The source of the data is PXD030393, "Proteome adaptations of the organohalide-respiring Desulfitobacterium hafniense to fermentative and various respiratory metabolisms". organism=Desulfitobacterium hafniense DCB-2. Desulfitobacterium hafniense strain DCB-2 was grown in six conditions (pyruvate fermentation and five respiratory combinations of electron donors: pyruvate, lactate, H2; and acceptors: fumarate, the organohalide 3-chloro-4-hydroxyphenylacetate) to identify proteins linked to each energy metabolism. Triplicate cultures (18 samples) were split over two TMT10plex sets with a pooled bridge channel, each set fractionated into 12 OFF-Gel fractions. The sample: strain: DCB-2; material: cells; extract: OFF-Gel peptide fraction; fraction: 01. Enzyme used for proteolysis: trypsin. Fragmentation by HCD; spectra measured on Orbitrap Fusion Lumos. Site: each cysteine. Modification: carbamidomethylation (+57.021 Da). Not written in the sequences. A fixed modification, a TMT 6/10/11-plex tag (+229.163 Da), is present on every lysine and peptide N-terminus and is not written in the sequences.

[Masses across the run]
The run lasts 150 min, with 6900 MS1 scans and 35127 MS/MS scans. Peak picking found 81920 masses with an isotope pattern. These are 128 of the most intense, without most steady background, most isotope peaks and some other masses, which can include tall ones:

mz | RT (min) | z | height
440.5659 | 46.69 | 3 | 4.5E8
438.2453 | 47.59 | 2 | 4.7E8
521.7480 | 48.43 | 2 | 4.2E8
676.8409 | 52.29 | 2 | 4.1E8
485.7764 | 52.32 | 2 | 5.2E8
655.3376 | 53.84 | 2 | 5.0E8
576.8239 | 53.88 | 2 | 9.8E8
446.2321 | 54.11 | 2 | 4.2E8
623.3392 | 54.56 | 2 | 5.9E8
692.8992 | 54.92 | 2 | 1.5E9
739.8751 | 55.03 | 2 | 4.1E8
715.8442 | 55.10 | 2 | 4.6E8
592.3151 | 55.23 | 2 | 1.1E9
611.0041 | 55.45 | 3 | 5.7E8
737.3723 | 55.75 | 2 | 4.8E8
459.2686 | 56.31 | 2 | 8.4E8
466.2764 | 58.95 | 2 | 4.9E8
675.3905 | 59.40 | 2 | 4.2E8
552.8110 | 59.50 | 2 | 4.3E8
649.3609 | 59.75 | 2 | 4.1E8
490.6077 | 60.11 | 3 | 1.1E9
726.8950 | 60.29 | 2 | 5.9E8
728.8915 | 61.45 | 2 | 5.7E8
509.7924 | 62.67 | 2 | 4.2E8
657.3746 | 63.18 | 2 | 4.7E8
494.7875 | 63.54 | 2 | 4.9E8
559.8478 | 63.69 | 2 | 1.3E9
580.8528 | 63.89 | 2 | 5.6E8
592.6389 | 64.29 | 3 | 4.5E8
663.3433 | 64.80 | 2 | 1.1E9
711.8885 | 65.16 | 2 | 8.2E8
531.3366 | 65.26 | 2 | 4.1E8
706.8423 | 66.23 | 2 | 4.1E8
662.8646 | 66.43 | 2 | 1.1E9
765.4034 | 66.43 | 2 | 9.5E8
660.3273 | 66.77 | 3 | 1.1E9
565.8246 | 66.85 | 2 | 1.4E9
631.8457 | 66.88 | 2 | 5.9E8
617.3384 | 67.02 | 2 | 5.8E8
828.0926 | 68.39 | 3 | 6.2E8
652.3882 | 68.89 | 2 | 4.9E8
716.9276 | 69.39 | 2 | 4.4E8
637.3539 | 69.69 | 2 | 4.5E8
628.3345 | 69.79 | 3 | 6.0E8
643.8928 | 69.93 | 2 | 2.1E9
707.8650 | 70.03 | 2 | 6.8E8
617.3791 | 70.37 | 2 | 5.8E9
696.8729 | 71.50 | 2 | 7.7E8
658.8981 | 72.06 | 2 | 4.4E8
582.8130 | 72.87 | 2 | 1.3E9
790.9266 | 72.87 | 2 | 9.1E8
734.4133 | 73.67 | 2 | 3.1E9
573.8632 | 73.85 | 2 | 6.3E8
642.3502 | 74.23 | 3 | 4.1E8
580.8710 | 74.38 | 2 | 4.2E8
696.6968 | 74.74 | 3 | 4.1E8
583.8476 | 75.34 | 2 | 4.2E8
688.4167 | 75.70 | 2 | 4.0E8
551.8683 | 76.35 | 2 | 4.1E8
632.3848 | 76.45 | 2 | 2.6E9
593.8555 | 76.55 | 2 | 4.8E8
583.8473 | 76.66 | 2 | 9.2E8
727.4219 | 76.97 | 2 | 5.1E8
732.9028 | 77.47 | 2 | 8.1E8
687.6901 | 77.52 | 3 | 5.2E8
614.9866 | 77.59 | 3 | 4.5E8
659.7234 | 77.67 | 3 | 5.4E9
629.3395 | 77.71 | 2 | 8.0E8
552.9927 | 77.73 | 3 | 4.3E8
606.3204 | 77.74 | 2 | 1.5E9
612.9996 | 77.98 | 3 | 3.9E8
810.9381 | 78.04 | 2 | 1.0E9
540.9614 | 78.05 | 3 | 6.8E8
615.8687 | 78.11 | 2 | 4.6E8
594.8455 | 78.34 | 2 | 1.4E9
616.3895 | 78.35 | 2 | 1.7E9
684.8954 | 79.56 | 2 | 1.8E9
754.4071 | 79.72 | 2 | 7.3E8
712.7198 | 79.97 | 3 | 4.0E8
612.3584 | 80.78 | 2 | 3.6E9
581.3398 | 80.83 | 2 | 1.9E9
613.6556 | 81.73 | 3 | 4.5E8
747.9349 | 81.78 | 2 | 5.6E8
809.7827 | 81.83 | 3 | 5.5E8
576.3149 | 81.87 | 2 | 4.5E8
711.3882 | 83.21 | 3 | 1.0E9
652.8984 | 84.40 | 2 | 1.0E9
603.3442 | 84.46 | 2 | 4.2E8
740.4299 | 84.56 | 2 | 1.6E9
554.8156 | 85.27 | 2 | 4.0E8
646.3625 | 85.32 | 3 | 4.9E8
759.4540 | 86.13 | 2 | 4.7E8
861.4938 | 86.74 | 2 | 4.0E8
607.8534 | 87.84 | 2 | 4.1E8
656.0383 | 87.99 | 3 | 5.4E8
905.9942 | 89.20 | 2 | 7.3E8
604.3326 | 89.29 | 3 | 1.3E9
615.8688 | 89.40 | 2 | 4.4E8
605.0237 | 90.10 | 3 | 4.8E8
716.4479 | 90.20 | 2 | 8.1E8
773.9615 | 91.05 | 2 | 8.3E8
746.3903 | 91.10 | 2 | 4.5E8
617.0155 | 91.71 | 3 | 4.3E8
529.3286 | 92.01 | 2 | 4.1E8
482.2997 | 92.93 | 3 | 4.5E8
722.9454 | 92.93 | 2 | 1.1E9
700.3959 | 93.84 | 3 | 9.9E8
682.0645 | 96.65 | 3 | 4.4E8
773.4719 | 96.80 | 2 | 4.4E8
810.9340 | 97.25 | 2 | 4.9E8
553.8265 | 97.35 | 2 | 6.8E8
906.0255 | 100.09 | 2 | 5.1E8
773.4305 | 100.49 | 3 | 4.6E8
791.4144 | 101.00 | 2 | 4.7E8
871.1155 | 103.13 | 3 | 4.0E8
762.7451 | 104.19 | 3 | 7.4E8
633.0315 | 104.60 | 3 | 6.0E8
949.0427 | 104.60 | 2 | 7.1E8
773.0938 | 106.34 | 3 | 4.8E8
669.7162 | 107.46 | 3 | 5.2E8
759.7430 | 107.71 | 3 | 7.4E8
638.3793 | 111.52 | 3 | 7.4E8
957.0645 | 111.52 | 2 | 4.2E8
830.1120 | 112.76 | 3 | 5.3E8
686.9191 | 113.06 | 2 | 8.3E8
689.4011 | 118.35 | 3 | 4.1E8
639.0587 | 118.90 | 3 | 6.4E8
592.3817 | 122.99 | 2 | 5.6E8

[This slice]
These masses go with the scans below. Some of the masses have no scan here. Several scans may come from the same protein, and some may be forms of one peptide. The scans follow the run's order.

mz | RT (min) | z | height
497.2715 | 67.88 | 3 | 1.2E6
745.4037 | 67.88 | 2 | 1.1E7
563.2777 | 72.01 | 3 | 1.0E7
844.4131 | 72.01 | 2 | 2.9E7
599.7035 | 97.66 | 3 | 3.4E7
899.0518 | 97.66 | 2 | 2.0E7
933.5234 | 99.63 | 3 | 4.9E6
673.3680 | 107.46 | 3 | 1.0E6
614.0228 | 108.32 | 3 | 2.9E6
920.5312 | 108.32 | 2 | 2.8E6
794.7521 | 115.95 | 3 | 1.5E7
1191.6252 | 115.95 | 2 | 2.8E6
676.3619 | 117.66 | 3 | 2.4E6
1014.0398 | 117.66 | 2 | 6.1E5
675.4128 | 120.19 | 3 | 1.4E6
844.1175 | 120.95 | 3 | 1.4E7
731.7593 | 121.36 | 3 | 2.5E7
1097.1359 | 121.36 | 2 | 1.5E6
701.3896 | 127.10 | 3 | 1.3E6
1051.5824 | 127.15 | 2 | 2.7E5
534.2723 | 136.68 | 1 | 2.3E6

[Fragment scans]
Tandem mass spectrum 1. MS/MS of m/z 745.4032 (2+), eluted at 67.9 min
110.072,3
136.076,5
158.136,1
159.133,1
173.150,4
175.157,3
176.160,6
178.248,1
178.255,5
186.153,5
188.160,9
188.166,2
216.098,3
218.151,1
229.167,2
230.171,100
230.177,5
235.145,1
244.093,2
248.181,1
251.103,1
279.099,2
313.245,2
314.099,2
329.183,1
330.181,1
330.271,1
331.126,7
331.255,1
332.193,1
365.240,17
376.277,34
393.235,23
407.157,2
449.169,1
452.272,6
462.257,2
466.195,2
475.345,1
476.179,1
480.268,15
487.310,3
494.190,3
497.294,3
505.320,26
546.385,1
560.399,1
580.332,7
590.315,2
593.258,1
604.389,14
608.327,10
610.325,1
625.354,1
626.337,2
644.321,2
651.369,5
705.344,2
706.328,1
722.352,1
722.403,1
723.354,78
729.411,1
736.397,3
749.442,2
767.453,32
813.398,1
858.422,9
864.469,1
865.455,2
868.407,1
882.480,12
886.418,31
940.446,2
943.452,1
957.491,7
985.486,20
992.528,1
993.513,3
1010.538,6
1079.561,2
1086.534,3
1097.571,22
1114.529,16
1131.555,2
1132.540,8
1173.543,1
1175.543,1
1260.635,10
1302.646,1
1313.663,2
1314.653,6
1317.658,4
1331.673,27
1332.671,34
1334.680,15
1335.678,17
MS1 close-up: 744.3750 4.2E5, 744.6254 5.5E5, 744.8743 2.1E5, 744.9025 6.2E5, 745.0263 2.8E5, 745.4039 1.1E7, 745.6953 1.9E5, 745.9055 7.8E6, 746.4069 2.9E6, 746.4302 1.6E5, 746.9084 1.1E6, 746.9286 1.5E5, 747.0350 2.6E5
What each peak is: 376.277 is y1 +K, 505.320 is y2 +E, 604.389 is y3 +V, 767.453 is y4 +Y, 882.480 is y5 +D, 1010.538 is y6 +Q, 1097.571 is y7 +S, 393.235 is b1 +Y, 480.268 is b2 +S, 608.327 is b3 +Q, 723.354 is b4 +D, 886.418 is b5 +Y, 985.486 is b6 +V, 1114.529 is b7 +E, 487.310 is y2-18, 749.442 is y4-18, 864.469 is y5-18, 865.455 is y5-17, 992.528 is y6-18, 993.513 is y6-17, 1079.561 is y7-18, 462.257 is b2-18, 590.315 is b3-18, 705.344 is b4-18, 706.328 is b4-17, 868.407 is b5-18, 365.240 is a1, 452.272 is a2, 580.332 is a3, 858.422 is a5, 957.491 is a6, 1086.534 is a7, 736.397 is prec-18(2+), 216.098 is internal-SQ, 244.093 is internal-QD, 251.103 is internal-DY-28, 279.099 is internal-DY, 331.126 is internal-SQD, 407.157 is internal-QDY, 494.190 is internal-SQDY, 136.076 is imm(Y), 230.171 is whole tag
Possible identities: {"YSQDYVEK": 0.99}
From: pyridoxal kinase (Dhaf_2653, B8FW67)

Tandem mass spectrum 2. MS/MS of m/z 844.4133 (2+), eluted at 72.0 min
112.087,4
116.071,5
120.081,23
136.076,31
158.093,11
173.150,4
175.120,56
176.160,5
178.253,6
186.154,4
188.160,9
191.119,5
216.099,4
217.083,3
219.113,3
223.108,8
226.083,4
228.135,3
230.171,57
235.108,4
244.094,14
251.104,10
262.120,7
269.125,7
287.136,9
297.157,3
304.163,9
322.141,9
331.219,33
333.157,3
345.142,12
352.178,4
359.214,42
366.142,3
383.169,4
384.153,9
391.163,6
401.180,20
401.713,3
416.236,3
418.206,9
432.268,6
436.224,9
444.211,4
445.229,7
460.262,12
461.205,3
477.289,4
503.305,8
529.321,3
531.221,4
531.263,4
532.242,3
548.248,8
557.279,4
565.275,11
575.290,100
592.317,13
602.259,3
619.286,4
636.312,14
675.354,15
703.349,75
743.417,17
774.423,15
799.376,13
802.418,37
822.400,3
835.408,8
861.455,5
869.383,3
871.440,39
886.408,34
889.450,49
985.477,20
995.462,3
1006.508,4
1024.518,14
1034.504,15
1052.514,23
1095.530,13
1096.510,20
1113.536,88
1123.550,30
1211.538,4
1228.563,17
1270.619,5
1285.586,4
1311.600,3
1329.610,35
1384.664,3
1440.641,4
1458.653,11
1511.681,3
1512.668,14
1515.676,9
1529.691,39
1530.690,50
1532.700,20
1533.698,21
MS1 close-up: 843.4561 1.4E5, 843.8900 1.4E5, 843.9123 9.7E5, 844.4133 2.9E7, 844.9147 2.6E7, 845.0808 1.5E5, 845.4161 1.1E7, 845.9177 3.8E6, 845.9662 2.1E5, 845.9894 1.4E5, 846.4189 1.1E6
What each peak is: 175.120 is y1 +R, 304.163 is y2 +E, 418.206 is y3 +N, 565.275 is y4 +F, 636.312 is y5 +A, 799.376 is y6 +Y, 886.408 is y7 +S, 985.477 is y8 +V, 1113.536 is y9 +Q, 1228.563 is y10 +D, 1329.610 is y11 +T, 359.214 is b1 +E, 460.262 is b2 +T, 575.290 is b3 +D, 703.349 is b4 +Q, 802.418 is b5 +V, 889.450 is b6 +S, 1052.514 is b7 +Y, 1123.550 is b8 +A, 1270.619 is b9 +F, 1384.664 is b10 +N, 158.093 is y1-17, 287.136 is y2-17, 401.180 is y3-17, 548.248 is y4-17, 619.286 is y5-17, 869.383 is y7-17, 1095.530 is y9-18, 1096.510 is y9-17, 1211.538 is y10-17, 1311.600 is y11-18, 871.440 is b6-18, 1034.504 is b7-18, 331.219 is a1, 432.268 is a2, 675.354 is a4, 774.423 is a5, 861.455 is a6, 1024.518 is a7, 835.408 is prec-18(2+), 191.119 is internal-AF-28, 216.099 is internal-DQ-28, 217.083 is internal-TD, 219.113 is internal-AF, 223.108 is internal-SY-28, 228.135 is internal-QV, 235.108 is internal-YA, 244.094 is internal-DQ, 251.104 is internal-SY, 262.120 is internal-FN, 322.141 is internal-SYA, 333.157 is internal-AFN, 345.142 is internal-TDQ, 391.163 is internal-FNE, 444.211 is internal-TDQV, 112.087 is imm(R-17), 120.081 is imm(F), 136.076 is imm(Y), 230.171 is whole tag
Possible identities: {"ETDQVSYAFNER": 0.99}
From: pyridoxal kinase (Dhaf_2653, B8FW67)

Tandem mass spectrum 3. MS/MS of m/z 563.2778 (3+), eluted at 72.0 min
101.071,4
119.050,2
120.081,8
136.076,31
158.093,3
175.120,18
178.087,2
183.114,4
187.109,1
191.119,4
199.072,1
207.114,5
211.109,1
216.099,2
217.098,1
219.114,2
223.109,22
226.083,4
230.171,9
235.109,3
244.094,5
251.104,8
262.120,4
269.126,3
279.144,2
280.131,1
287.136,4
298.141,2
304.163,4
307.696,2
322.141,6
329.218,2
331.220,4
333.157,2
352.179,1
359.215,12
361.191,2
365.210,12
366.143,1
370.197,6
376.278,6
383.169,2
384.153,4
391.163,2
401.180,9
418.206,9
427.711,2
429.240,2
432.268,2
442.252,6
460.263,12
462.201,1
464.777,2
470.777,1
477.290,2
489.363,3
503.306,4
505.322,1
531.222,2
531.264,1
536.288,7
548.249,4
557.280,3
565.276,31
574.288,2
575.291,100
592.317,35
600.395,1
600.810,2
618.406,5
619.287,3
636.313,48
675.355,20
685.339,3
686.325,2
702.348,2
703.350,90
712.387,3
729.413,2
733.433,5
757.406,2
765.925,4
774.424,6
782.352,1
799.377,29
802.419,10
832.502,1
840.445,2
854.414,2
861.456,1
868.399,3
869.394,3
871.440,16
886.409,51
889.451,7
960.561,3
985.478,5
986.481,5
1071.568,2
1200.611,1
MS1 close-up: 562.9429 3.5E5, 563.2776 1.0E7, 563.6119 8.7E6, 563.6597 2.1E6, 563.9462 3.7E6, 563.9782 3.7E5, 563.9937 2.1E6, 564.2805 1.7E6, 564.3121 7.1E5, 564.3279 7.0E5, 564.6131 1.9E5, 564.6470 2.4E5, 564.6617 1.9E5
Same neutral mass as scan 2, in a different charge state and at about the same time. Shared peaks include scan 2's y1, y2, y3, y4, y5, y6, y7 and y8.
What each peak is: 175.120 is y1 +R, 304.163 is y2 +E, 418.206 is y3 +N, 565.276 is y4 +F, 636.313 is y5 +A, 799.377 is y6 +Y, 886.409 is y7 +S, 985.478 is y8 +V, 359.215 is b1 +E, 460.263 is b2 +T, 575.291 is b3 +D, 703.350 is b4 +Q, 802.419 is b5 +V, 889.451 is b6 +S, 158.093 is y1-17, 287.136 is y2-17, 401.180 is y3-17, 548.249 is y4-17, 619.287 is y5-17, 782.352 is y6-17, 868.399 is y7-18, 442.252 is b2-18, 685.339 is b4-18, 686.325 is b4-17, 871.440 is b6-18, 331.220 is a1, 432.268 is a2, 675.355 is a4, 774.424 is a5, 861.456 is a6, 187.109 is internal-VS, 191.119 is internal-AF-28, 207.114 is internal-YA-28, 216.099 is internal-DQ-28, 219.114 is internal-AF, 223.109 is internal-SY-28, 235.109 is internal-YA, 244.094 is internal-DQ, 251.104 is internal-SY, 262.120 is internal-FN, 322.141 is internal-SYA, 333.157 is internal-AFN, 391.163 is internal-FNE, 462.201 is internal-AFNE, 101.071 is imm(Q), 120.081 is imm(F), 136.076 is imm(Y), 230.171 is whole tag, 986.481 is y8+i
Possible identities: {"ETDQVSYAFNER": 0.99}
From: pyridoxal kinase (Dhaf_2653, B8FW67)

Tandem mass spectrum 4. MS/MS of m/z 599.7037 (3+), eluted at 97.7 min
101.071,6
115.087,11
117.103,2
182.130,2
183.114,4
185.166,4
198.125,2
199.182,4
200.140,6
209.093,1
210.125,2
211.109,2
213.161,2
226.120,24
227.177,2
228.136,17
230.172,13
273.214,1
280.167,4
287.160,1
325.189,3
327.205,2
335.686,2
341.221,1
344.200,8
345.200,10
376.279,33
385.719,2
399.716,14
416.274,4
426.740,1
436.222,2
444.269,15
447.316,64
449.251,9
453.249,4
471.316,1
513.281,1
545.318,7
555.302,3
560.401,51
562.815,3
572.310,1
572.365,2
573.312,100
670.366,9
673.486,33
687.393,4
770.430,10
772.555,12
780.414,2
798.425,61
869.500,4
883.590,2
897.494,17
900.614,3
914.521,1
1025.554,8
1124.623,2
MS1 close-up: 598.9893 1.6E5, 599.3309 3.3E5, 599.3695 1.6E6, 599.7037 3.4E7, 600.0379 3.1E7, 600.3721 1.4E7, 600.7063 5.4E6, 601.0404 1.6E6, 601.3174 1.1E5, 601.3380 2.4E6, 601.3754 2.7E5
What each peak is: 376.279 is y1 +K, 447.316 is y2 +A, 560.401 is y3 +L, 673.486 is y4 +I, 772.555 is y5 +V, 900.614 is y6 +Q, 345.200 is b1 +D, 444.269 is b2 +V, 573.312 is b3 +E, 670.366 is b4 +P, 798.425 is b5 +Q, 897.494 is b6 +V, 1025.554 is b7 +Q, 1124.623 is b8 +V, 883.590 is y6-17, 555.302 is b3-18, 780.414 is b5-18, 416.274 is a2, 545.318 is a3, 770.430 is a5, 869.500 is a6, 185.166 is internal-VI-28, 198.125 is internal-PQ-28, 199.182 is internal-IL-28, 200.140 is internal-QV-28, 213.161 is internal-VI, 226.120 is internal-PQ, 227.177 is internal-IL, 228.136 is internal-QV, 325.189 is internal-PQV, 327.205 is internal-VQV, 341.221 is internal-QVI, 453.249 is internal-PQVQ, 101.071 is imm(Q), 230.172 is whole tag
Possible identities: {"DVEPQVQVILAK": 0.99}
From: Formiminotransferase-cyclodeaminase (Dhaf_3495, B8FQ52)

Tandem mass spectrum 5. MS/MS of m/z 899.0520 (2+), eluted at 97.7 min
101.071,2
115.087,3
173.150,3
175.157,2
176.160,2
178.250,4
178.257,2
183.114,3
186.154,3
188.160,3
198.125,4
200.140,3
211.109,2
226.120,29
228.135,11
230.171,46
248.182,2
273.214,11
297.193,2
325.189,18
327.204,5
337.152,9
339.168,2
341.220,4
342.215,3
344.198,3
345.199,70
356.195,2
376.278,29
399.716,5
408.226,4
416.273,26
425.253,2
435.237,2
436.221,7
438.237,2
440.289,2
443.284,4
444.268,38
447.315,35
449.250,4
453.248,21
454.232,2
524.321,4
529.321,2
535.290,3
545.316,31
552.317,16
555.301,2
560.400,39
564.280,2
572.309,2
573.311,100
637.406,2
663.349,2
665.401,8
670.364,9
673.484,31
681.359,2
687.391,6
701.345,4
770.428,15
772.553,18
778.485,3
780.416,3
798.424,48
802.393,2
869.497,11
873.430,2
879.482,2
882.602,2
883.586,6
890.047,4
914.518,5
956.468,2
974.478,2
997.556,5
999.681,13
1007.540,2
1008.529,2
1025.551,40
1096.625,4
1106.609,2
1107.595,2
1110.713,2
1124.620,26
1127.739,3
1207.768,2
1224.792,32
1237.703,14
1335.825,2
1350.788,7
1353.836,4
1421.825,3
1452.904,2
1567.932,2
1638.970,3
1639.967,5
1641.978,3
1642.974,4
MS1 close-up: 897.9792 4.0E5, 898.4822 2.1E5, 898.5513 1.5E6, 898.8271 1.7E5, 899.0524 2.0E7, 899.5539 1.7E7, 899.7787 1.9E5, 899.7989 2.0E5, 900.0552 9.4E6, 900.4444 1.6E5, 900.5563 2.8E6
Same neutral mass as scan 4, in a different charge state and at about the same time. Shared peaks include scan 4's b5, b7, b8, y1, y2, y3, y4 and y5.
What each peak is: 376.278 is y1 +K, 447.315 is y2 +A, 560.400 is y3 +L, 673.484 is y4 +I, 772.553 is y5 +V, 999.681 is y7 +VQ, 1127.739 is y8 +Q, 1224.792 is y9 +P, 1353.836 is y10 +E, 1452.904 is y11 +V, 345.199 is b1 +D, 444.268 is b2 +V, 573.311 is b3 +E, 670.364 is b4 +P, 798.424 is b5 +Q, 1025.551 is b7 +VQ, 1124.620 is b8 +V, 1237.703 is b9 +I, 1350.788 is b10 +L, 1421.825 is b11 +A, 883.586 is y6-17, 1110.713 is y8-17, 1207.768 is y9-17, 1335.825 is y10-18, 555.301 is b3-18, 780.416 is b5-18, 879.482 is b6-18, 1007.540 is b7-18, 1008.529 is b7-17, 1106.609 is b8-18, 1107.595 is b8-17, 416.273 is a2, 545.316 is a3, 770.428 is a5, 997.556 is a7, 1096.625 is a8, 890.047 is prec-18(2+), 198.125 is internal-PQ-28, 200.140 is internal-QV-28, 226.120 is internal-PQ, 228.135 is internal-QV, 325.189 is internal-PQV, 327.204 is internal-VQV, 341.220 is internal-QVI, 356.195 is internal-QVQ, 440.289 is internal-VQVI, 453.248 is internal-PQVQ, 454.232 is internal-VEPQ, 552.317 is internal-PQVQV, 665.401 is internal-PQVQVI, 101.071 is imm(Q), 230.171 is whole tag
Possible identities: {"DVEPQVQVILAK": 0.99}
From: Formiminotransferase-cyclodeaminase (Dhaf_3495, B8FQ52)

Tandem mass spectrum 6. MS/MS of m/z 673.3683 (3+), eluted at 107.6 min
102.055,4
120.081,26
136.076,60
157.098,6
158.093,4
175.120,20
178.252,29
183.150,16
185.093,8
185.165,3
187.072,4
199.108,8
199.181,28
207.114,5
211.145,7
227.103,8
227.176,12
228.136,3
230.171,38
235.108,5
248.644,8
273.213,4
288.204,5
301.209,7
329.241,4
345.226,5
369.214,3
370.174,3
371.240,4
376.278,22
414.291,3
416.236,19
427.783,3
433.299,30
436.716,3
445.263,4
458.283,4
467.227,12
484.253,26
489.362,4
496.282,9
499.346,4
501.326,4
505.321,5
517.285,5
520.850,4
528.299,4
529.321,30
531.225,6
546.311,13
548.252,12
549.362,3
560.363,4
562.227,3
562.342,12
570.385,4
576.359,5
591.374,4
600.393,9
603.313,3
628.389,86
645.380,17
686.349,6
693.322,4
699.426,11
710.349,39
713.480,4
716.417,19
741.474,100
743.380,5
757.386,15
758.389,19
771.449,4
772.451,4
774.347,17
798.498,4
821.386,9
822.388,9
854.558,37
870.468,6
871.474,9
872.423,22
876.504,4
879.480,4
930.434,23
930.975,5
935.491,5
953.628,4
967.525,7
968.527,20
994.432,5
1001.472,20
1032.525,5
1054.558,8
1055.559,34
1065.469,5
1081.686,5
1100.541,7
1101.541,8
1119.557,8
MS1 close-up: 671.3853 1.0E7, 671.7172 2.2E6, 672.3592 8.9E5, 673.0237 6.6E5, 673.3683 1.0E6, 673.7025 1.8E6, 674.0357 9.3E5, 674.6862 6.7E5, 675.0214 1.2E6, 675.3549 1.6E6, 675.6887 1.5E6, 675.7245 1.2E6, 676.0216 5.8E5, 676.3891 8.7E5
What each peak is: 175.120 is y1 +R, 548.252 is y4 +PM(ox)E, 774.347 is y6 +PE, 994.432 is y8 +GY, 1065.469 is y9 +A, 301.209 is b1 +A, 416.236 is b2 +D, 529.321 is b3 +L, 628.389 is b4 +V, 741.474 is b5 +I, 854.558 is b6 +I, 953.628 is b7 +V, 1081.686 is b9 +AG, 158.093 is y1-17, 484.253 is y4-64, 531.225 is y4-17, 710.349 is y6-64, 930.434 is y8-64, 1001.472 is y9-64, 1100.541 is y10-64, 273.213 is a1, 501.326 is a3, 600.393 is a4, 713.480 is a5, 228.136 is internal-VAG, 102.055 is imm(E), 136.076 is imm(Y), 230.171 is whole tag, 1101.541 is y10-64+i
Possible identities: {"ADLVIIVAGYPEPM(ox)ER": 0.99}
From: AAA ATPase central domain protein (Dhaf_3309, B8G2H7)

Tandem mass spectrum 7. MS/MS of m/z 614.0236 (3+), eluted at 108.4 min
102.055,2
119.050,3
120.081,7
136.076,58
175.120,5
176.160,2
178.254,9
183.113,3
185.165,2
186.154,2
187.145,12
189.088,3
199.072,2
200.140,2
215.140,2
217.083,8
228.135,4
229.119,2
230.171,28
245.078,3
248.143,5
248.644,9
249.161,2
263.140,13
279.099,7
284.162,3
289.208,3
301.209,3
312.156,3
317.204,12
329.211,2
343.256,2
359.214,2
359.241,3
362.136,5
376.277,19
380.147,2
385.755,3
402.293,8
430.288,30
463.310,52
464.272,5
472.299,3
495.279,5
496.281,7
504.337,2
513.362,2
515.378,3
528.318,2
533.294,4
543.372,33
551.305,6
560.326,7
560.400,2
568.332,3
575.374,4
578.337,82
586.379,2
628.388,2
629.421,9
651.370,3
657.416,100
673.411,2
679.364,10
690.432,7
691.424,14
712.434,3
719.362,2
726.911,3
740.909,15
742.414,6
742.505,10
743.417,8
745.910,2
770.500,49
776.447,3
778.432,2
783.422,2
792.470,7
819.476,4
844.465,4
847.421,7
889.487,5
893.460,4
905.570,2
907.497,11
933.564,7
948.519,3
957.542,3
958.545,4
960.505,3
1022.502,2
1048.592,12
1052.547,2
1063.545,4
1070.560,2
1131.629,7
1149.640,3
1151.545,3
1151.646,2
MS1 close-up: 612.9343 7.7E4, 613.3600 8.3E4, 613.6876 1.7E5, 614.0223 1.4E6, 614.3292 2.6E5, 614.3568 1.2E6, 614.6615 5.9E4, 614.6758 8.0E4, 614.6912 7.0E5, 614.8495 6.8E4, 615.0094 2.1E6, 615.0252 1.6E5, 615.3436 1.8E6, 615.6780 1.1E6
What each peak is: 376.277 is y1 +K, 463.310 is y2 +S, 578.337 is y3 +D, 691.424 is y4 +I, 792.470 is y5 +T, 907.497 is y6 +D, 1070.560 is y7 +Y, 317.204 is b1 +S, 430.288 is b2 +I, 543.372 is b3 +L, 657.416 is b4 +N, 770.500 is b5 +L, 933.564 is b6 +Y, 1048.592 is b7 +D, 1149.640 is b8 +T, 560.326 is y3-18, 673.411 is y4-18, 889.487 is y6-18, 1052.547 is y7-18, 1131.629 is b8-18, 289.208 is a1, 402.293 is a2, 515.378 is a3, 629.421 is a4, 742.505 is a5, 905.570 is a6, 187.145 is internal-TI-28, 189.088 is internal-DT-28, 199.072 is internal-DT-18, 200.140 is internal-LN-28, 215.140 is internal-TI, 217.083 is internal-DT, 228.135 is internal-LN, 229.119 is internal-ID, 279.099 is internal-YD, 362.136 is internal-YDT-18, 380.147 is internal-YDT, 136.076 is imm(Y), 230.171 is whole tag
Possible identities: {"SILNLYDTIDSK": 0.99}
From: AAA ATPase central domain protein (Dhaf_3309, B8G2H7)

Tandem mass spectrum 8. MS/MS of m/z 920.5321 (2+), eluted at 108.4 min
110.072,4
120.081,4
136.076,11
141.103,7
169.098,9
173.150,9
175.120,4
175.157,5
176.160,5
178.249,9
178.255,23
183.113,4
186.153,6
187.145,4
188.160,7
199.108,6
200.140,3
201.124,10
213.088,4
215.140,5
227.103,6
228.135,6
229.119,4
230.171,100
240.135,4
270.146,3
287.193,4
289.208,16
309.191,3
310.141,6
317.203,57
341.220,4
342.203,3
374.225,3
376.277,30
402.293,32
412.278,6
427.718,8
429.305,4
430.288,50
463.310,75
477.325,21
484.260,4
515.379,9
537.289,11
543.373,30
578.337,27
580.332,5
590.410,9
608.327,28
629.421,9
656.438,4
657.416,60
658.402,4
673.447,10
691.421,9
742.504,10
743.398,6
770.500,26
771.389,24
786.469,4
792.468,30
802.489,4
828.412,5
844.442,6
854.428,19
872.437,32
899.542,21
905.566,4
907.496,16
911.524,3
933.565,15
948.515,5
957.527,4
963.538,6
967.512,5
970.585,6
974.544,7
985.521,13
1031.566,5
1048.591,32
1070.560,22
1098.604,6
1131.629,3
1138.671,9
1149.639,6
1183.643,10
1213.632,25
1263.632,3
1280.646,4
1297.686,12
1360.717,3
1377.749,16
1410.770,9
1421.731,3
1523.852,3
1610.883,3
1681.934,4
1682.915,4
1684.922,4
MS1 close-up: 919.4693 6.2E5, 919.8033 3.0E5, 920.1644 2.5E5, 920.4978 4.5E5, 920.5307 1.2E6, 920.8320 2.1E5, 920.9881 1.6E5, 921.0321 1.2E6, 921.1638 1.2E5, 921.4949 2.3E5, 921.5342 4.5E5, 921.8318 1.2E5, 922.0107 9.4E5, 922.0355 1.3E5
Same neutral mass as scan 7, in a different charge state and at about the same time. The peaks in common include that scan's b8, y1, y2, y3, y4, y5, y6 and y7.
What each peak is: 376.277 is y1 +K, 463.310 is y2 +S, 578.337 is y3 +D, 691.421 is y4 +I, 792.468 is y5 +T, 907.496 is y6 +D, 1070.560 is y7 +Y, 1183.643 is y8 +L, 1297.686 is y9 +N, 1410.770 is y10 +L, 1523.852 is y11 +I, 317.203 is b1 +S, 430.288 is b2 +I, 543.373 is b3 +L, 657.416 is b4 +N, 770.500 is b5 +L, 933.565 is b6 +Y, 1048.591 is b7 +D, 1149.639 is b8 +T, 1377.749 is b10 +ID, 412.278 is b2-18, 1031.566 is b7-17, 1131.629 is b8-18, 1360.717 is b10-17, 289.208 is a1, 402.293 is a2, 515.379 is a3, 629.421 is a4, 742.504 is a5, 905.566 is a6, 911.524 is prec-18(2+), 187.145 is internal-TI-28, 200.140 is internal-LN-28, 201.124 is internal-ID-28, 215.140 is internal-TI, 228.135 is internal-LN, 229.119 is internal-ID, 341.220 is internal-ILN, 136.076 is imm(Y), 230.171 is whole tag
Possible identities: {"SILNLYDTIDSK": 0.99}
From: AAA ATPase central domain protein (Dhaf_3309, B8G2H7)
Likely co-fragmented peptide: GSYAYTLIDIETPAAPEM(ox)ITK (3+), giving 374.225 is b2, 477.325 is y2, 537.289 is b3, 590.410 is y3, 608.327 is b4, 771.389 is b5, 872.437 is b6, 963.538 is y6, 985.521 is b7, 1098.604 is b8, 1213.632 is b9

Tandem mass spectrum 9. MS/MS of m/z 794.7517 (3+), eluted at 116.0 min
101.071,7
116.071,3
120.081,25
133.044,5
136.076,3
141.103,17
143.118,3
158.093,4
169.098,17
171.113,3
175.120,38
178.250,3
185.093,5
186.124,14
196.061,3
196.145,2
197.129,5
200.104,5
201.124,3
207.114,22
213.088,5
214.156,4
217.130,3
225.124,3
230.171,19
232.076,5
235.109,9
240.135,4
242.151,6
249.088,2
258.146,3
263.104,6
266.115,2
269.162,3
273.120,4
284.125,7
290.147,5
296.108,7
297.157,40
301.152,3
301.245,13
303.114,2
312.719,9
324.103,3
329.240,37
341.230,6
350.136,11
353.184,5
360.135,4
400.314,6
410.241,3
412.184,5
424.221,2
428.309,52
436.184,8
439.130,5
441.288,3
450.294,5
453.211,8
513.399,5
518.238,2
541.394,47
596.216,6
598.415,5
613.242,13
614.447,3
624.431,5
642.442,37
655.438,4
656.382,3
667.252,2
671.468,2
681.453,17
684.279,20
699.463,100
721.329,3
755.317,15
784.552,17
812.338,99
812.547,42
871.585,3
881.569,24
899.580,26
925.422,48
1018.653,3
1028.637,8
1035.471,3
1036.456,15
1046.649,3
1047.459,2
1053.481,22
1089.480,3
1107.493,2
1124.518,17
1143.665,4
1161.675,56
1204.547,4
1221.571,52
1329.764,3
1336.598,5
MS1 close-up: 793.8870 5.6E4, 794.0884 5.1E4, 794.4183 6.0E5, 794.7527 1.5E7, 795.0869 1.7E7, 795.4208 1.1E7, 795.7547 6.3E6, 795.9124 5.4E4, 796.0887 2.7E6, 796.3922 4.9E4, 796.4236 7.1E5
What each peak is: 175.120 is y1 +R, 290.147 is y2 +D, 453.211 is y3 +Y, 613.242 is y4 +C, 684.279 is y5 +A, 755.317 is y6 +A, 812.338 is y7 +G, 925.422 is y8 +L, 1053.481 is y9 +Q, 1124.518 is y10 +A, 1221.571 is y11 +P, 1336.598 is y12 +D, 329.240 is b1 +V, 428.309 is b2 +V, 541.394 is b3 +L, 642.442 is b4 +T, 699.463 is b5 +G, 812.547 is b6 +I, 899.580 is b7 +S, 1046.649 is b8 +F, 1161.675 is b9 +D, 1329.764 is b11 +PA, 158.093 is y1-17, 273.120 is y2-17, 436.184 is y3-17, 596.216 is y4-17, 667.252 is y5-17, 1035.471 is y9-18, 1036.456 is y9-17, 518.238 is y9-18(2+), 1107.493 is y10-17, 1204.547 is y11-17, 624.431 is b4-18, 681.453 is b5-18, 881.569 is b7-18, 1028.637 is b8-18, 1143.665 is b9-18, 301.245 is a1, 400.314 is a2, 513.399 is a3, 614.447 is a4, 671.468 is a5, 784.552 is a6, 871.585 is a7, 1018.653 is a8, 141.103 is internal-PA-28, 143.118 is internal-GI-28, 169.098 is internal-PA, 171.113 is internal-GI, 185.093 is internal-DP-28, 200.104 is internal-AQ, 201.124 is internal-IS, 207.114 is internal-SF-28, 213.088 is internal-DP, 214.156 is internal-QL-28, 232.076 is internal-AC, 235.109 is internal-SF, 240.135 is internal-GIS-18, 242.151 is internal-QL, 258.146 is internal-GIS, 263.104 is internal-FD, 284.125 is internal-DPA, 296.108 is internal-CY-28, 297.157 is internal-PAQ, 303.114 is internal-AAC, 324.103 is internal-CY, 350.136 is internal-SFD, 360.135 is internal-GAAC, 410.241 is internal-PAQL, 412.184 is internal-DPAQ, 439.130 is internal-CYD, 101.071 is imm(Q), 120.081 is imm(F), 133.044 is imm(C(cam)), 136.076 is imm(Y), 230.171 is whole tag
Possible identities: {"VVLTGISFDPAQLGAACYDR": 0.99}
From: pyridoxal kinase (Dhaf_2653, B8FW67)

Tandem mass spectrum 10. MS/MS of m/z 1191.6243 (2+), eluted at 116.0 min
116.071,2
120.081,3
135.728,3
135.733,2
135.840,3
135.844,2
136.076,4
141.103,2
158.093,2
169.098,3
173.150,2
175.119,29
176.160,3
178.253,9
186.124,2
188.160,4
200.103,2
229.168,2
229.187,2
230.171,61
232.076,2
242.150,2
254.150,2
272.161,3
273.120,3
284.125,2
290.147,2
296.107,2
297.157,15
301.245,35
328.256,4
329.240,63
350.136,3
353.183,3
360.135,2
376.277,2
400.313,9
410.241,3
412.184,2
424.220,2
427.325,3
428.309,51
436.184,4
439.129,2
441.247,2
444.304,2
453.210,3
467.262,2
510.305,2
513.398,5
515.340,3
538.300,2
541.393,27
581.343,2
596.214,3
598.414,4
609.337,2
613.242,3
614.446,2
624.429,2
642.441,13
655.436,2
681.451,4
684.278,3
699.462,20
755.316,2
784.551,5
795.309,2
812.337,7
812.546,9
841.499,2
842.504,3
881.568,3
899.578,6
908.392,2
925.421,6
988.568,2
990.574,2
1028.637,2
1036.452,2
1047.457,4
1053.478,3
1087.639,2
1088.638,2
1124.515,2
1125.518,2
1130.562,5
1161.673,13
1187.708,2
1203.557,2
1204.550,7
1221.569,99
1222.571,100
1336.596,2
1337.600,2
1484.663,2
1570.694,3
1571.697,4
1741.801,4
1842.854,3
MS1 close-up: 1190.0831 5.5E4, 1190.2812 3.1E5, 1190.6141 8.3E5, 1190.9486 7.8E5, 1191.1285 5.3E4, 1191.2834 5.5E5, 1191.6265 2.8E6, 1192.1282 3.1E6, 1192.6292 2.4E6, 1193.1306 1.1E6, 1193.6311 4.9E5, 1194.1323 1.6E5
Same neutral mass as scan 9, in a different charge state and at about the same time. The peaks in common include that scan's y5, y6, y7, y8, y9, y10, y11 and y12.
What each peak is: 175.119 is y1 +R, 290.147 is y2 +D, 453.210 is y3 +Y, 613.242 is y4 +C, 684.278 is y5 +A, 755.316 is y6 +A, 812.337 is y7 +G, 925.421 is y8 +L, 1053.478 is y9 +Q, 1124.515 is y10 +A, 1221.569 is y11 +P, 1336.596 is y12 +D, 1570.694 is y14 +SF, 329.240 is b1 +V, 428.309 is b2 +V, 541.393 is b3 +L, 642.441 is b4 +T, 699.462 is b5 +G, 812.546 is b6 +I, 899.578 is b7 +S, 1161.673 is b9 +FD, 158.093 is y1-17, 273.120 is y2-17, 436.184 is y3-17, 596.214 is y4-17, 795.309 is y7-17, 908.392 is y8-17, 1036.452 is y9-17, 1203.557 is y11-18, 1204.550 is y11-17, 624.429 is b4-18, 681.451 is b5-18, 881.568 is b7-18, 1028.637 is b8-18, 301.245 is a1, 400.313 is a2, 513.398 is a3, 614.446 is a4, 784.551 is a6, 141.103 is internal-PA-28, 169.098 is internal-PA, 200.103 is internal-AQ, 232.076 is internal-AC, 242.150 is internal-QL, 254.150 is internal-LTG-18, 272.161 is internal-LTG, 284.125 is internal-DPA, 297.157 is internal-PAQ, 350.136 is internal-SFD, 360.135 is internal-GAAC, 410.241 is internal-PAQL, 412.184 is internal-DPAQ, 439.129 is internal-CYD, 467.262 is internal-PAQLG, 538.300 is internal-PAQLGA, 120.081 is imm(F), 136.076 is imm(Y), 230.171 is whole tag, 1125.518 is y10+i, 1222.571 is y11+i, 1337.600 is y12+i, 1571.697 is y14+i
Possible identities: {"VVLTGISFDPAQLGAACYDR": 0.99}
From: pyridoxal kinase (Dhaf_2653, B8FW67)

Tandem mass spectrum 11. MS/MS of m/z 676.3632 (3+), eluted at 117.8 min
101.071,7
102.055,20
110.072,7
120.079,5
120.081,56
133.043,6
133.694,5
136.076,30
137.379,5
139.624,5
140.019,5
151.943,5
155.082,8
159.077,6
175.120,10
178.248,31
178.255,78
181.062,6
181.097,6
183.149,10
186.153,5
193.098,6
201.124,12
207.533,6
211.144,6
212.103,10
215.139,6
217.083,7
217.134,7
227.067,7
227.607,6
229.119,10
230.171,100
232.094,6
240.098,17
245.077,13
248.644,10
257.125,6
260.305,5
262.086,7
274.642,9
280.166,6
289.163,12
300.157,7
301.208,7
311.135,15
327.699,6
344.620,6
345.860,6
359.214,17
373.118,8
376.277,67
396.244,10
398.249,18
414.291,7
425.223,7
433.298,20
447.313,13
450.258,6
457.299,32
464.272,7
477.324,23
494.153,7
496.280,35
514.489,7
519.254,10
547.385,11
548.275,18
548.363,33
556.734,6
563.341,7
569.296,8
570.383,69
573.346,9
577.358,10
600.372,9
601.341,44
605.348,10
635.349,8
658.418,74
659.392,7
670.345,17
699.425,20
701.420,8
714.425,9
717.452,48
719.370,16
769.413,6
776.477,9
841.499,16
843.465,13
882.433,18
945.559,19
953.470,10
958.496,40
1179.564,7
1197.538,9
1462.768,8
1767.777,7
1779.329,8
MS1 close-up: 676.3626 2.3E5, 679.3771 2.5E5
What each peak is: 175.120 is y1 +R, 289.163 is y2 +N, 519.254 is y4 +TE, 719.370 is y6 +SL, 882.433 is y7 +Y, 953.470 is y8 +A, 1197.538 is y10 +DE, 457.299 is b3 +GGI, 570.383 is b4 +L, 717.452 is b5 +F, 945.559 is b7 +ID, 102.055 is imm(E), 120.081 is imm(F), 136.076 is imm(Y), 230.171 is whole tag
Possible identities: {"GGILFIDEAYSLTENR": 0.99}
From: AAA ATPase central domain protein (Dhaf_3309, B8G2H7)

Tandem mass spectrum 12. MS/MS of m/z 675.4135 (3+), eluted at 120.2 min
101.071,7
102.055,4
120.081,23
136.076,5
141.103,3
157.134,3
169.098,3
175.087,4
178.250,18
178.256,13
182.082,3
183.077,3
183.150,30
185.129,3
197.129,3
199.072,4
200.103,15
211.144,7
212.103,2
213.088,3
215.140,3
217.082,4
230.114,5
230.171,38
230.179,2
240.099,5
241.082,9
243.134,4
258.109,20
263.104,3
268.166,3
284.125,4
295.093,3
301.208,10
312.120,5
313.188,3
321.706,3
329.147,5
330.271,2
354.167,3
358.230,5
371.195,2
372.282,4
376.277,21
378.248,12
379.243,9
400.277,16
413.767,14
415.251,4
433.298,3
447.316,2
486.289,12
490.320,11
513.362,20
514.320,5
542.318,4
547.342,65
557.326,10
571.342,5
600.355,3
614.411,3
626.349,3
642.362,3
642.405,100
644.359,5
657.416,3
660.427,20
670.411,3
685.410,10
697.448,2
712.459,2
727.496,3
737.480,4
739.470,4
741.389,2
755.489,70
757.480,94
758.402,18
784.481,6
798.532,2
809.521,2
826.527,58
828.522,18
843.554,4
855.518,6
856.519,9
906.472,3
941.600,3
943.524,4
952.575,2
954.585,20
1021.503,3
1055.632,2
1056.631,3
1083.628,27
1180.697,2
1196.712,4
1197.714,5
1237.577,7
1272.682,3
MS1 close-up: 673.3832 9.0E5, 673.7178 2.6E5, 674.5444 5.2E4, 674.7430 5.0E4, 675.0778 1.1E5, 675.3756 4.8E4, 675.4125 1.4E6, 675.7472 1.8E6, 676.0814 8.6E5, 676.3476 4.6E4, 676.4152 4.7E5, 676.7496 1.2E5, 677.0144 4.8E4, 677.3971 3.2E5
What each peak is: 376.277 is y1 +K, 490.320 is y2 +N, 547.342 is y3 +G, 660.427 is y4 +I, 757.480 is y5 +P, 379.243 is y5(2+), 828.522 is y6 +A, 941.600 is y7 +L, 301.208 is b1 +A, 400.277 is b2 +V, 513.362 is b3 +L, 642.405 is b4 +E, 755.489 is b5 +L, 826.527 is b6 +A, 954.585 is b7 +Q, 1083.628 is b8 +E, 1196.712 is b9 +L, 1180.697 is y9-18, 737.480 is b5-18, 372.282 is a2, 614.411 is a4, 727.496 is a5, 798.532 is a6, 1055.632 is a8, 141.103 is internal-AP-28, 157.134 is internal-LA-28, 169.098 is internal-AP, 183.150 is internal-PI-28, 185.129 is internal-LA, 200.103 is internal-AQ, 211.144 is internal-PI, 215.140 is internal-LE-28, 230.114 is internal-QE-28, 240.099 is internal-QE-18, 243.134 is internal-LE, 258.109 is internal-QE, 268.166 is internal-PIG, 313.188 is internal-LAQ, 329.147 is internal-AQE, 371.195 is internal-QEL, 101.071 is imm(Q), 102.055 is imm(E), 230.171 is whole tag, 1056.631 is a8+i, 1197.714 is b9+i
Possible identities: {"AVLELAQELAPIGNK": 0.99}
From: Formiminotransferase-cyclodeaminase (Dhaf_3495, B8FQ52)

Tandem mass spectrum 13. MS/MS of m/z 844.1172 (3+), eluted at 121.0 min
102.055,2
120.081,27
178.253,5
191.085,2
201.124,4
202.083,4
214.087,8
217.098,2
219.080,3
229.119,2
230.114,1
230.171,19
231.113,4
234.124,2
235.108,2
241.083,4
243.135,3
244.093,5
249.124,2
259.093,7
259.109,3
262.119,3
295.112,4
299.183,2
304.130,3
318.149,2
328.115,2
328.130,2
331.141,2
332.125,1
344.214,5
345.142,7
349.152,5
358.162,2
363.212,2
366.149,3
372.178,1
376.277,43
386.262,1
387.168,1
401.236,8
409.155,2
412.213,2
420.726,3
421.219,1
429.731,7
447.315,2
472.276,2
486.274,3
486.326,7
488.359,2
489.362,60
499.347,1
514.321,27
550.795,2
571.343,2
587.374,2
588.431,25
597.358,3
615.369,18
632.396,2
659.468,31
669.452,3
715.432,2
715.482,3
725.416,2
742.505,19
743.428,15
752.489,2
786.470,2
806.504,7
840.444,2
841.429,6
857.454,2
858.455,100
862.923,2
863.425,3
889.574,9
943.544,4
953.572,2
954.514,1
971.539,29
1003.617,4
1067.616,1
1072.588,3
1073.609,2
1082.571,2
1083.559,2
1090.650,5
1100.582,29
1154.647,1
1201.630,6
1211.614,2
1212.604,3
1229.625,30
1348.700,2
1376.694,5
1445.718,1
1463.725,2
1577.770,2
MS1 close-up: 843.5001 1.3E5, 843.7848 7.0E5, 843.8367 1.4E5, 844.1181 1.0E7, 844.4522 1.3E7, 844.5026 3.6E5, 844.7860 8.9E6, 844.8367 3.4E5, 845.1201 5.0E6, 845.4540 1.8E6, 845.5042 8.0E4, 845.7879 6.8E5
What each peak is: 376.277 is y1 +K, 489.362 is y2 +L, 588.431 is y3 +V, 659.468 is y4 +A, 806.504 is y5 +M(ox), 953.572 is y6 +F, 1067.616 is y7 +N, 1154.647 is y8 +S, 344.214 is b1 +N, 401.236 is b2 +G, 514.321 is b3 +L, 615.369 is b4 +T, 743.428 is b5 +Q, 858.455 is b6 +D, 971.539 is b7 +I, 1100.582 is b8 +E, 1229.625 is b9 +E, 1376.694 is b10 +F, 1463.725 is b11 +S, 1577.770 is b12 +N, 742.505 is y5-64, 889.574 is y6-64, 1003.617 is y7-64, 1090.650 is y8-64, 597.358 is b4-18, 725.416 is b5-18, 840.444 is b6-18, 841.429 is b6-17, 954.514 is b7-17, 1082.571 is b8-18, 1083.559 is b8-17, 1211.614 is b9-18, 1212.604 is b9-17, 1445.718 is b11-18, 486.326 is a3, 587.374 is a4, 715.432 is a5, 943.544 is a7, 1072.588 is a8, 1201.630 is a9, 1348.700 is a10, 191.085 is internal-M(ox)A-28, 201.124 is internal-DI-28, 202.083 is internal-SN, 217.098 is internal-FS-18, 219.080 is internal-M(ox)A, 229.119 is internal-DI, 230.114 is internal-TQ, 234.124 is internal-NF-28, 235.108 is internal-FS, 241.083 is internal-EE-18, 243.135 is internal-IE, 244.093 is internal-QD, 259.093 is internal-EE, 262.119 is internal-NF, 295.112 is internal-FM(ox), 318.149 is internal-M(ox)AV, 331.141 is internal-FSN-18, 345.142 is internal-TQD, 349.152 is internal-FSN, 358.162 is internal-DIE, 366.149 is internal-FM(ox)A, 372.178 is internal-IEE, 409.155 is internal-NFM(ox), 102.055 is imm(E), 120.081 is imm(F), 230.171 is whole tag
Possible identities: {"NGLTQDIEEFSNFM(ox)AVLK": 0.99}
From: Formiminotransferase-cyclodeaminase (Dhaf_3495, B8FQ52)

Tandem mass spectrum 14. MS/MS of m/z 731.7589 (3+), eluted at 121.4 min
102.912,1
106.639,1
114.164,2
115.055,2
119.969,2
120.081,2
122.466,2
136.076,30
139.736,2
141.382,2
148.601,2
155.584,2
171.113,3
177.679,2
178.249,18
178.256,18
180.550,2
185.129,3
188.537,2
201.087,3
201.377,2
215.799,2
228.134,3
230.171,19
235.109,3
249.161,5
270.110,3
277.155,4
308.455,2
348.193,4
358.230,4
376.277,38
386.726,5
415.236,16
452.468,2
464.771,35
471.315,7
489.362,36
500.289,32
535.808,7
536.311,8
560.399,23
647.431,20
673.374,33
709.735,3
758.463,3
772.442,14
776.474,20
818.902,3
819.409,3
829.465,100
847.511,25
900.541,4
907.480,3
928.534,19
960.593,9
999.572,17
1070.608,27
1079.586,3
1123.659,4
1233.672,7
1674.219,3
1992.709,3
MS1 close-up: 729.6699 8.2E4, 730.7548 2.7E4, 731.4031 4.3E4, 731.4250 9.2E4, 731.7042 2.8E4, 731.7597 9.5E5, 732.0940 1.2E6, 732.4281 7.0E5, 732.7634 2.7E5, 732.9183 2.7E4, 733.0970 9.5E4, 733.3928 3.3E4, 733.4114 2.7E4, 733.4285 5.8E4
What each peak is: 376.277 is y1 +K, 489.362 is y2 +L, 560.399 is y3 +A, 647.431 is y4 +S, 776.474 is y5 +E, 847.511 is y6 +A, 960.593 is y7 +L, 1123.659 is y8 +Y, 358.230 is b2 +GA, 471.315 is b3 +I, 673.374 is b5 +SD, 772.442 is b6 +V, 829.465 is b7 +G, 928.534 is b8 +V, 999.572 is b9 +A, 1070.608 is b10 +A, 1233.672 is b11 +Y, 758.463 is y5-18, 900.541 is a8, 171.113 is internal-VA, 185.129 is internal-AI, 201.087 is internal-AE, 228.134 is internal-GVA, 235.109 is internal-AY, 249.161 is internal-YL-28, 277.155 is internal-YL, 348.193 is internal-AYL, 136.076 is imm(Y), 230.171 is whole tag
Possible identities: {"GAISDVGVAAYLAESALK": 0.99}
From: Formiminotransferase-cyclodeaminase (Dhaf_3495, B8FQ52)

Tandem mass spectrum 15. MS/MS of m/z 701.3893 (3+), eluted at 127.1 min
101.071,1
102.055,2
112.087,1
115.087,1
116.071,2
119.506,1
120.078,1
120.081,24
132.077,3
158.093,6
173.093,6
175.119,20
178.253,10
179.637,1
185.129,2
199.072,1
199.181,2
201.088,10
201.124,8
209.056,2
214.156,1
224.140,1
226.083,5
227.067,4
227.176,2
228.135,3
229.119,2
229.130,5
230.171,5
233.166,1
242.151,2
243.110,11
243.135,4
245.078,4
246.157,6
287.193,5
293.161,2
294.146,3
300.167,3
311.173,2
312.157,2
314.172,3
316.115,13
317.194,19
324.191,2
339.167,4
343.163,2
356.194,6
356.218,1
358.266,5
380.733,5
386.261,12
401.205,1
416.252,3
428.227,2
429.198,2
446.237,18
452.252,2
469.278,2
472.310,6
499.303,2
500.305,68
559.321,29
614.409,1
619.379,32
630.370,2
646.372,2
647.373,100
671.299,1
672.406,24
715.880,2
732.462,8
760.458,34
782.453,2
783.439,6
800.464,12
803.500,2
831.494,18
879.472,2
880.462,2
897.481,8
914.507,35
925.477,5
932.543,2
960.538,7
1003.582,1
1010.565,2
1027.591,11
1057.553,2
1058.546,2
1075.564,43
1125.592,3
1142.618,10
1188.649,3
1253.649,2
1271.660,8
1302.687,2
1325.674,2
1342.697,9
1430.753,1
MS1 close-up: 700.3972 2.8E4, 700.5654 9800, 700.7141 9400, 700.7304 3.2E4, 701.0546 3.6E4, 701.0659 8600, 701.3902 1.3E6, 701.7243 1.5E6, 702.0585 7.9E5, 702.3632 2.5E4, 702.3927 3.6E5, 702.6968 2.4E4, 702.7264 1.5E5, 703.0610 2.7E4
What each peak is: 175.119 is y1 +R, 246.157 is y2 +A, 317.194 is y3 +A, 446.237 is y4 +E, 559.321 is y5 +I, 672.406 is y6 +L, 800.464 is y7 +Q, 914.507 is y8 +N, 1027.591 is y9 +I, 1142.618 is y10 +D, 1271.660 is y11 +E, 1342.697 is y12 +A, 287.193 is b1 +G, 386.261 is b2 +V, 500.305 is b3 +N, 647.373 is b4 +F, 760.458 is b5 +I, 831.494 is b6 +A, 960.538 is b7 +E, 1075.564 is b8 +D, 1188.649 is b9 +I, 1302.687 is b10 +N, 1430.753 is b11 +Q, 158.093 is y1-17, 229.130 is y2-17, 300.167 is y3-17, 428.227 is y4-18, 782.453 is y7-18, 783.439 is y7-17, 897.481 is y8-17, 1010.565 is y9-17, 1125.592 is y10-17, 1253.649 is y11-18, 1325.674 is y12-17, 1057.553 is b8-18, 1058.546 is b8-17, 358.266 is a2, 472.310 is a3, 619.379 is a4, 732.462 is a5, 803.500 is a6, 932.543 is a7, 173.093 is internal-AE-28, 185.129 is internal-IA, 199.181 is internal-LI-28, 201.088 is internal-AE, 201.124 is internal-DI-28, 214.156 is internal-QL-28, 227.067 is internal-ED-18, 227.176 is internal-LI, 228.135 is internal-IN, 229.119 is internal-DI, 242.151 is internal-QL, 243.110 is internal-NQ, 243.135 is internal-IE, 245.078 is internal-ED, 314.172 is internal-IAE, 316.115 is internal-AED, 343.163 is internal-DIN, 356.194 is internal-INQ, 356.218 is internal-LIE, 429.198 is internal-IAED, 469.278 is internal-INQL, 101.071 is imm(Q), 102.055 is imm(E), 112.087 is imm(R-17), 120.081 is imm(F), 230.171 is whole tag
Possible identities: {"GVNFIAEDINQLIEAAR": 0.99}
From: AAA ATPase central domain protein (Dhaf_3309, B8G2H7)

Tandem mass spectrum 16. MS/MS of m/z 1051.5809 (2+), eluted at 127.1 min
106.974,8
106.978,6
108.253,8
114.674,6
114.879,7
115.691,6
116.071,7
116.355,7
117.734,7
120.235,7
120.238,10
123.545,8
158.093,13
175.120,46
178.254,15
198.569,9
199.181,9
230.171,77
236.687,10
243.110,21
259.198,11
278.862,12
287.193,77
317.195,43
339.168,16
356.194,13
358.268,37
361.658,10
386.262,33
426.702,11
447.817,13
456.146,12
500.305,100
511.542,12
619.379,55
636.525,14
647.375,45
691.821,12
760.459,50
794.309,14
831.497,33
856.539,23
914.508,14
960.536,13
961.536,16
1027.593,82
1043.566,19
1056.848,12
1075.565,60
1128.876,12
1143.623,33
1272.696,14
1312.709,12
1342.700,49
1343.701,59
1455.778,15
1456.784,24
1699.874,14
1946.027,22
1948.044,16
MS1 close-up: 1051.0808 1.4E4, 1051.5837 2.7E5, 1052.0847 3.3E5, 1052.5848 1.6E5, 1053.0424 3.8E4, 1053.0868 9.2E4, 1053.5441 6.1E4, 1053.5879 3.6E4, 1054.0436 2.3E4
The same neutral mass as scan 15, at another charge and at about the same time. The peaks in common include that scan's b6, b7, b8, y1, y3, y8, y9 and y12.
What each peak is: 175.120 is y1 +R, 317.195 is y3 +AA, 914.508 is y8, 1027.593 is y9 +I, 1342.700 is y12 +AED, 1455.778 is y13 +I, 287.193 is b1 +G, 386.262 is b2 +V, 500.305 is b3 +N, 647.375 is b4 +F, 760.459 is b5 +I, 831.497 is b6 +A, 960.536 is b7 +E, 1075.565 is b8 +D, 158.093 is y1-17, 1699.874 is y15-17, 259.198 is a1, 358.268 is a2, 619.379 is a4, 243.110 is internal-NQ, 356.194 is internal-INQ, 230.171 is whole tag, 961.536 is b7+i, 1343.701 is y12+i, 1456.784 is y13+i
Possible identities: {"GVNFIAEDINQLIEAAR": 0.99}
From: AAA ATPase central domain protein (Dhaf_3309, B8G2H7)

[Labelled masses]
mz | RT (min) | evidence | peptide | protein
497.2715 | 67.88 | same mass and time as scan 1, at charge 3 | YSQDYVEK | pyridoxal kinase (B8FW67)
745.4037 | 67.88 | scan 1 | YSQDYVEK | pyridoxal kinase (B8FW67)
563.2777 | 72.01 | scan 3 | ETDQVSYAFNER | pyridoxal kinase (B8FW67)
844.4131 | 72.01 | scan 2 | ETDQVSYAFNER | pyridoxal kinase (B8FW67)
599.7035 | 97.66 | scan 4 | DVEPQVQVILAK | Formiminotransferase-cyclodeaminase (B8FQ52)
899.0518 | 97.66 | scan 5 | DVEPQVQVILAK | Formiminotransferase-cyclodeaminase (B8FQ52)
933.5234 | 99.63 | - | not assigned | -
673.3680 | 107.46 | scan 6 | ADLVIIVAGYPEPM(ox)ER | AAA ATPase central domain protein (B8G2H7)
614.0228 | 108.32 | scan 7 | SILNLYDTIDSK | AAA ATPase central domain protein (B8G2H7)
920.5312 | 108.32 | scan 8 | SILNLYDTIDSK | AAA ATPase central domain protein (B8G2H7)
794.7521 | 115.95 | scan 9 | VVLTGISFDPAQLGAACYDR | pyridoxal kinase (B8FW67)
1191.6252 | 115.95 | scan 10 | VVLTGISFDPAQLGAACYDR | pyridoxal kinase (B8FW67)
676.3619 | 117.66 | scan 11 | GGILFIDEAYSLTENR | AAA ATPase central domain protein (B8G2H7)
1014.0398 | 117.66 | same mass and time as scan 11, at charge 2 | GGILFIDEAYSLTENR | AAA ATPase central domain protein (B8G2H7)
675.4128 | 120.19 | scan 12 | AVLELAQELAPIGNK | Formiminotransferase-cyclodeaminase (B8FQ52)
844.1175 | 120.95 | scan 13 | NGLTQDIEEFSNFM(ox)AVLK | Formiminotransferase-cyclodeaminase (B8FQ52)
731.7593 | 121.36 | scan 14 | GAISDVGVAAYLAESALK | Formiminotransferase-cyclodeaminase (B8FQ52)
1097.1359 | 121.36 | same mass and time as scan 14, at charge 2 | GAISDVGVAAYLAESALK | Formiminotransferase-cyclodeaminase (B8FQ52)
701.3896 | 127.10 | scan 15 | GVNFIAEDINQLIEAAR | AAA ATPase central domain protein (B8G2H7)
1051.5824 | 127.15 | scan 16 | GVNFIAEDINQLIEAAR | AAA ATPase central domain protein (B8G2H7)
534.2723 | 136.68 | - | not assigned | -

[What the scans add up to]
- Scans 1, 2, 3, 9 and 10: 3 peptides of pyridoxal kinase (Dhaf_2653, B8FW67). These scans cover residues 161-168 and 181-212 of its 284 residues.
- Scans 4, 5, 12, 13 and 14: 4 peptides of Formiminotransferase-cyclodeaminase (Dhaf_3495, B8FQ52). These scans cover residues 57-68, 78-95 and 131-163 of its 211 residues.
- Scans 6, 7, 8, 11, 15 and 16: 4 peptides of AAA ATPase central domain protein (Dhaf_3309, B8G2H7). These scans cover residues 101-117, 163-174, 458-473 and 495-510 of its 617 residues.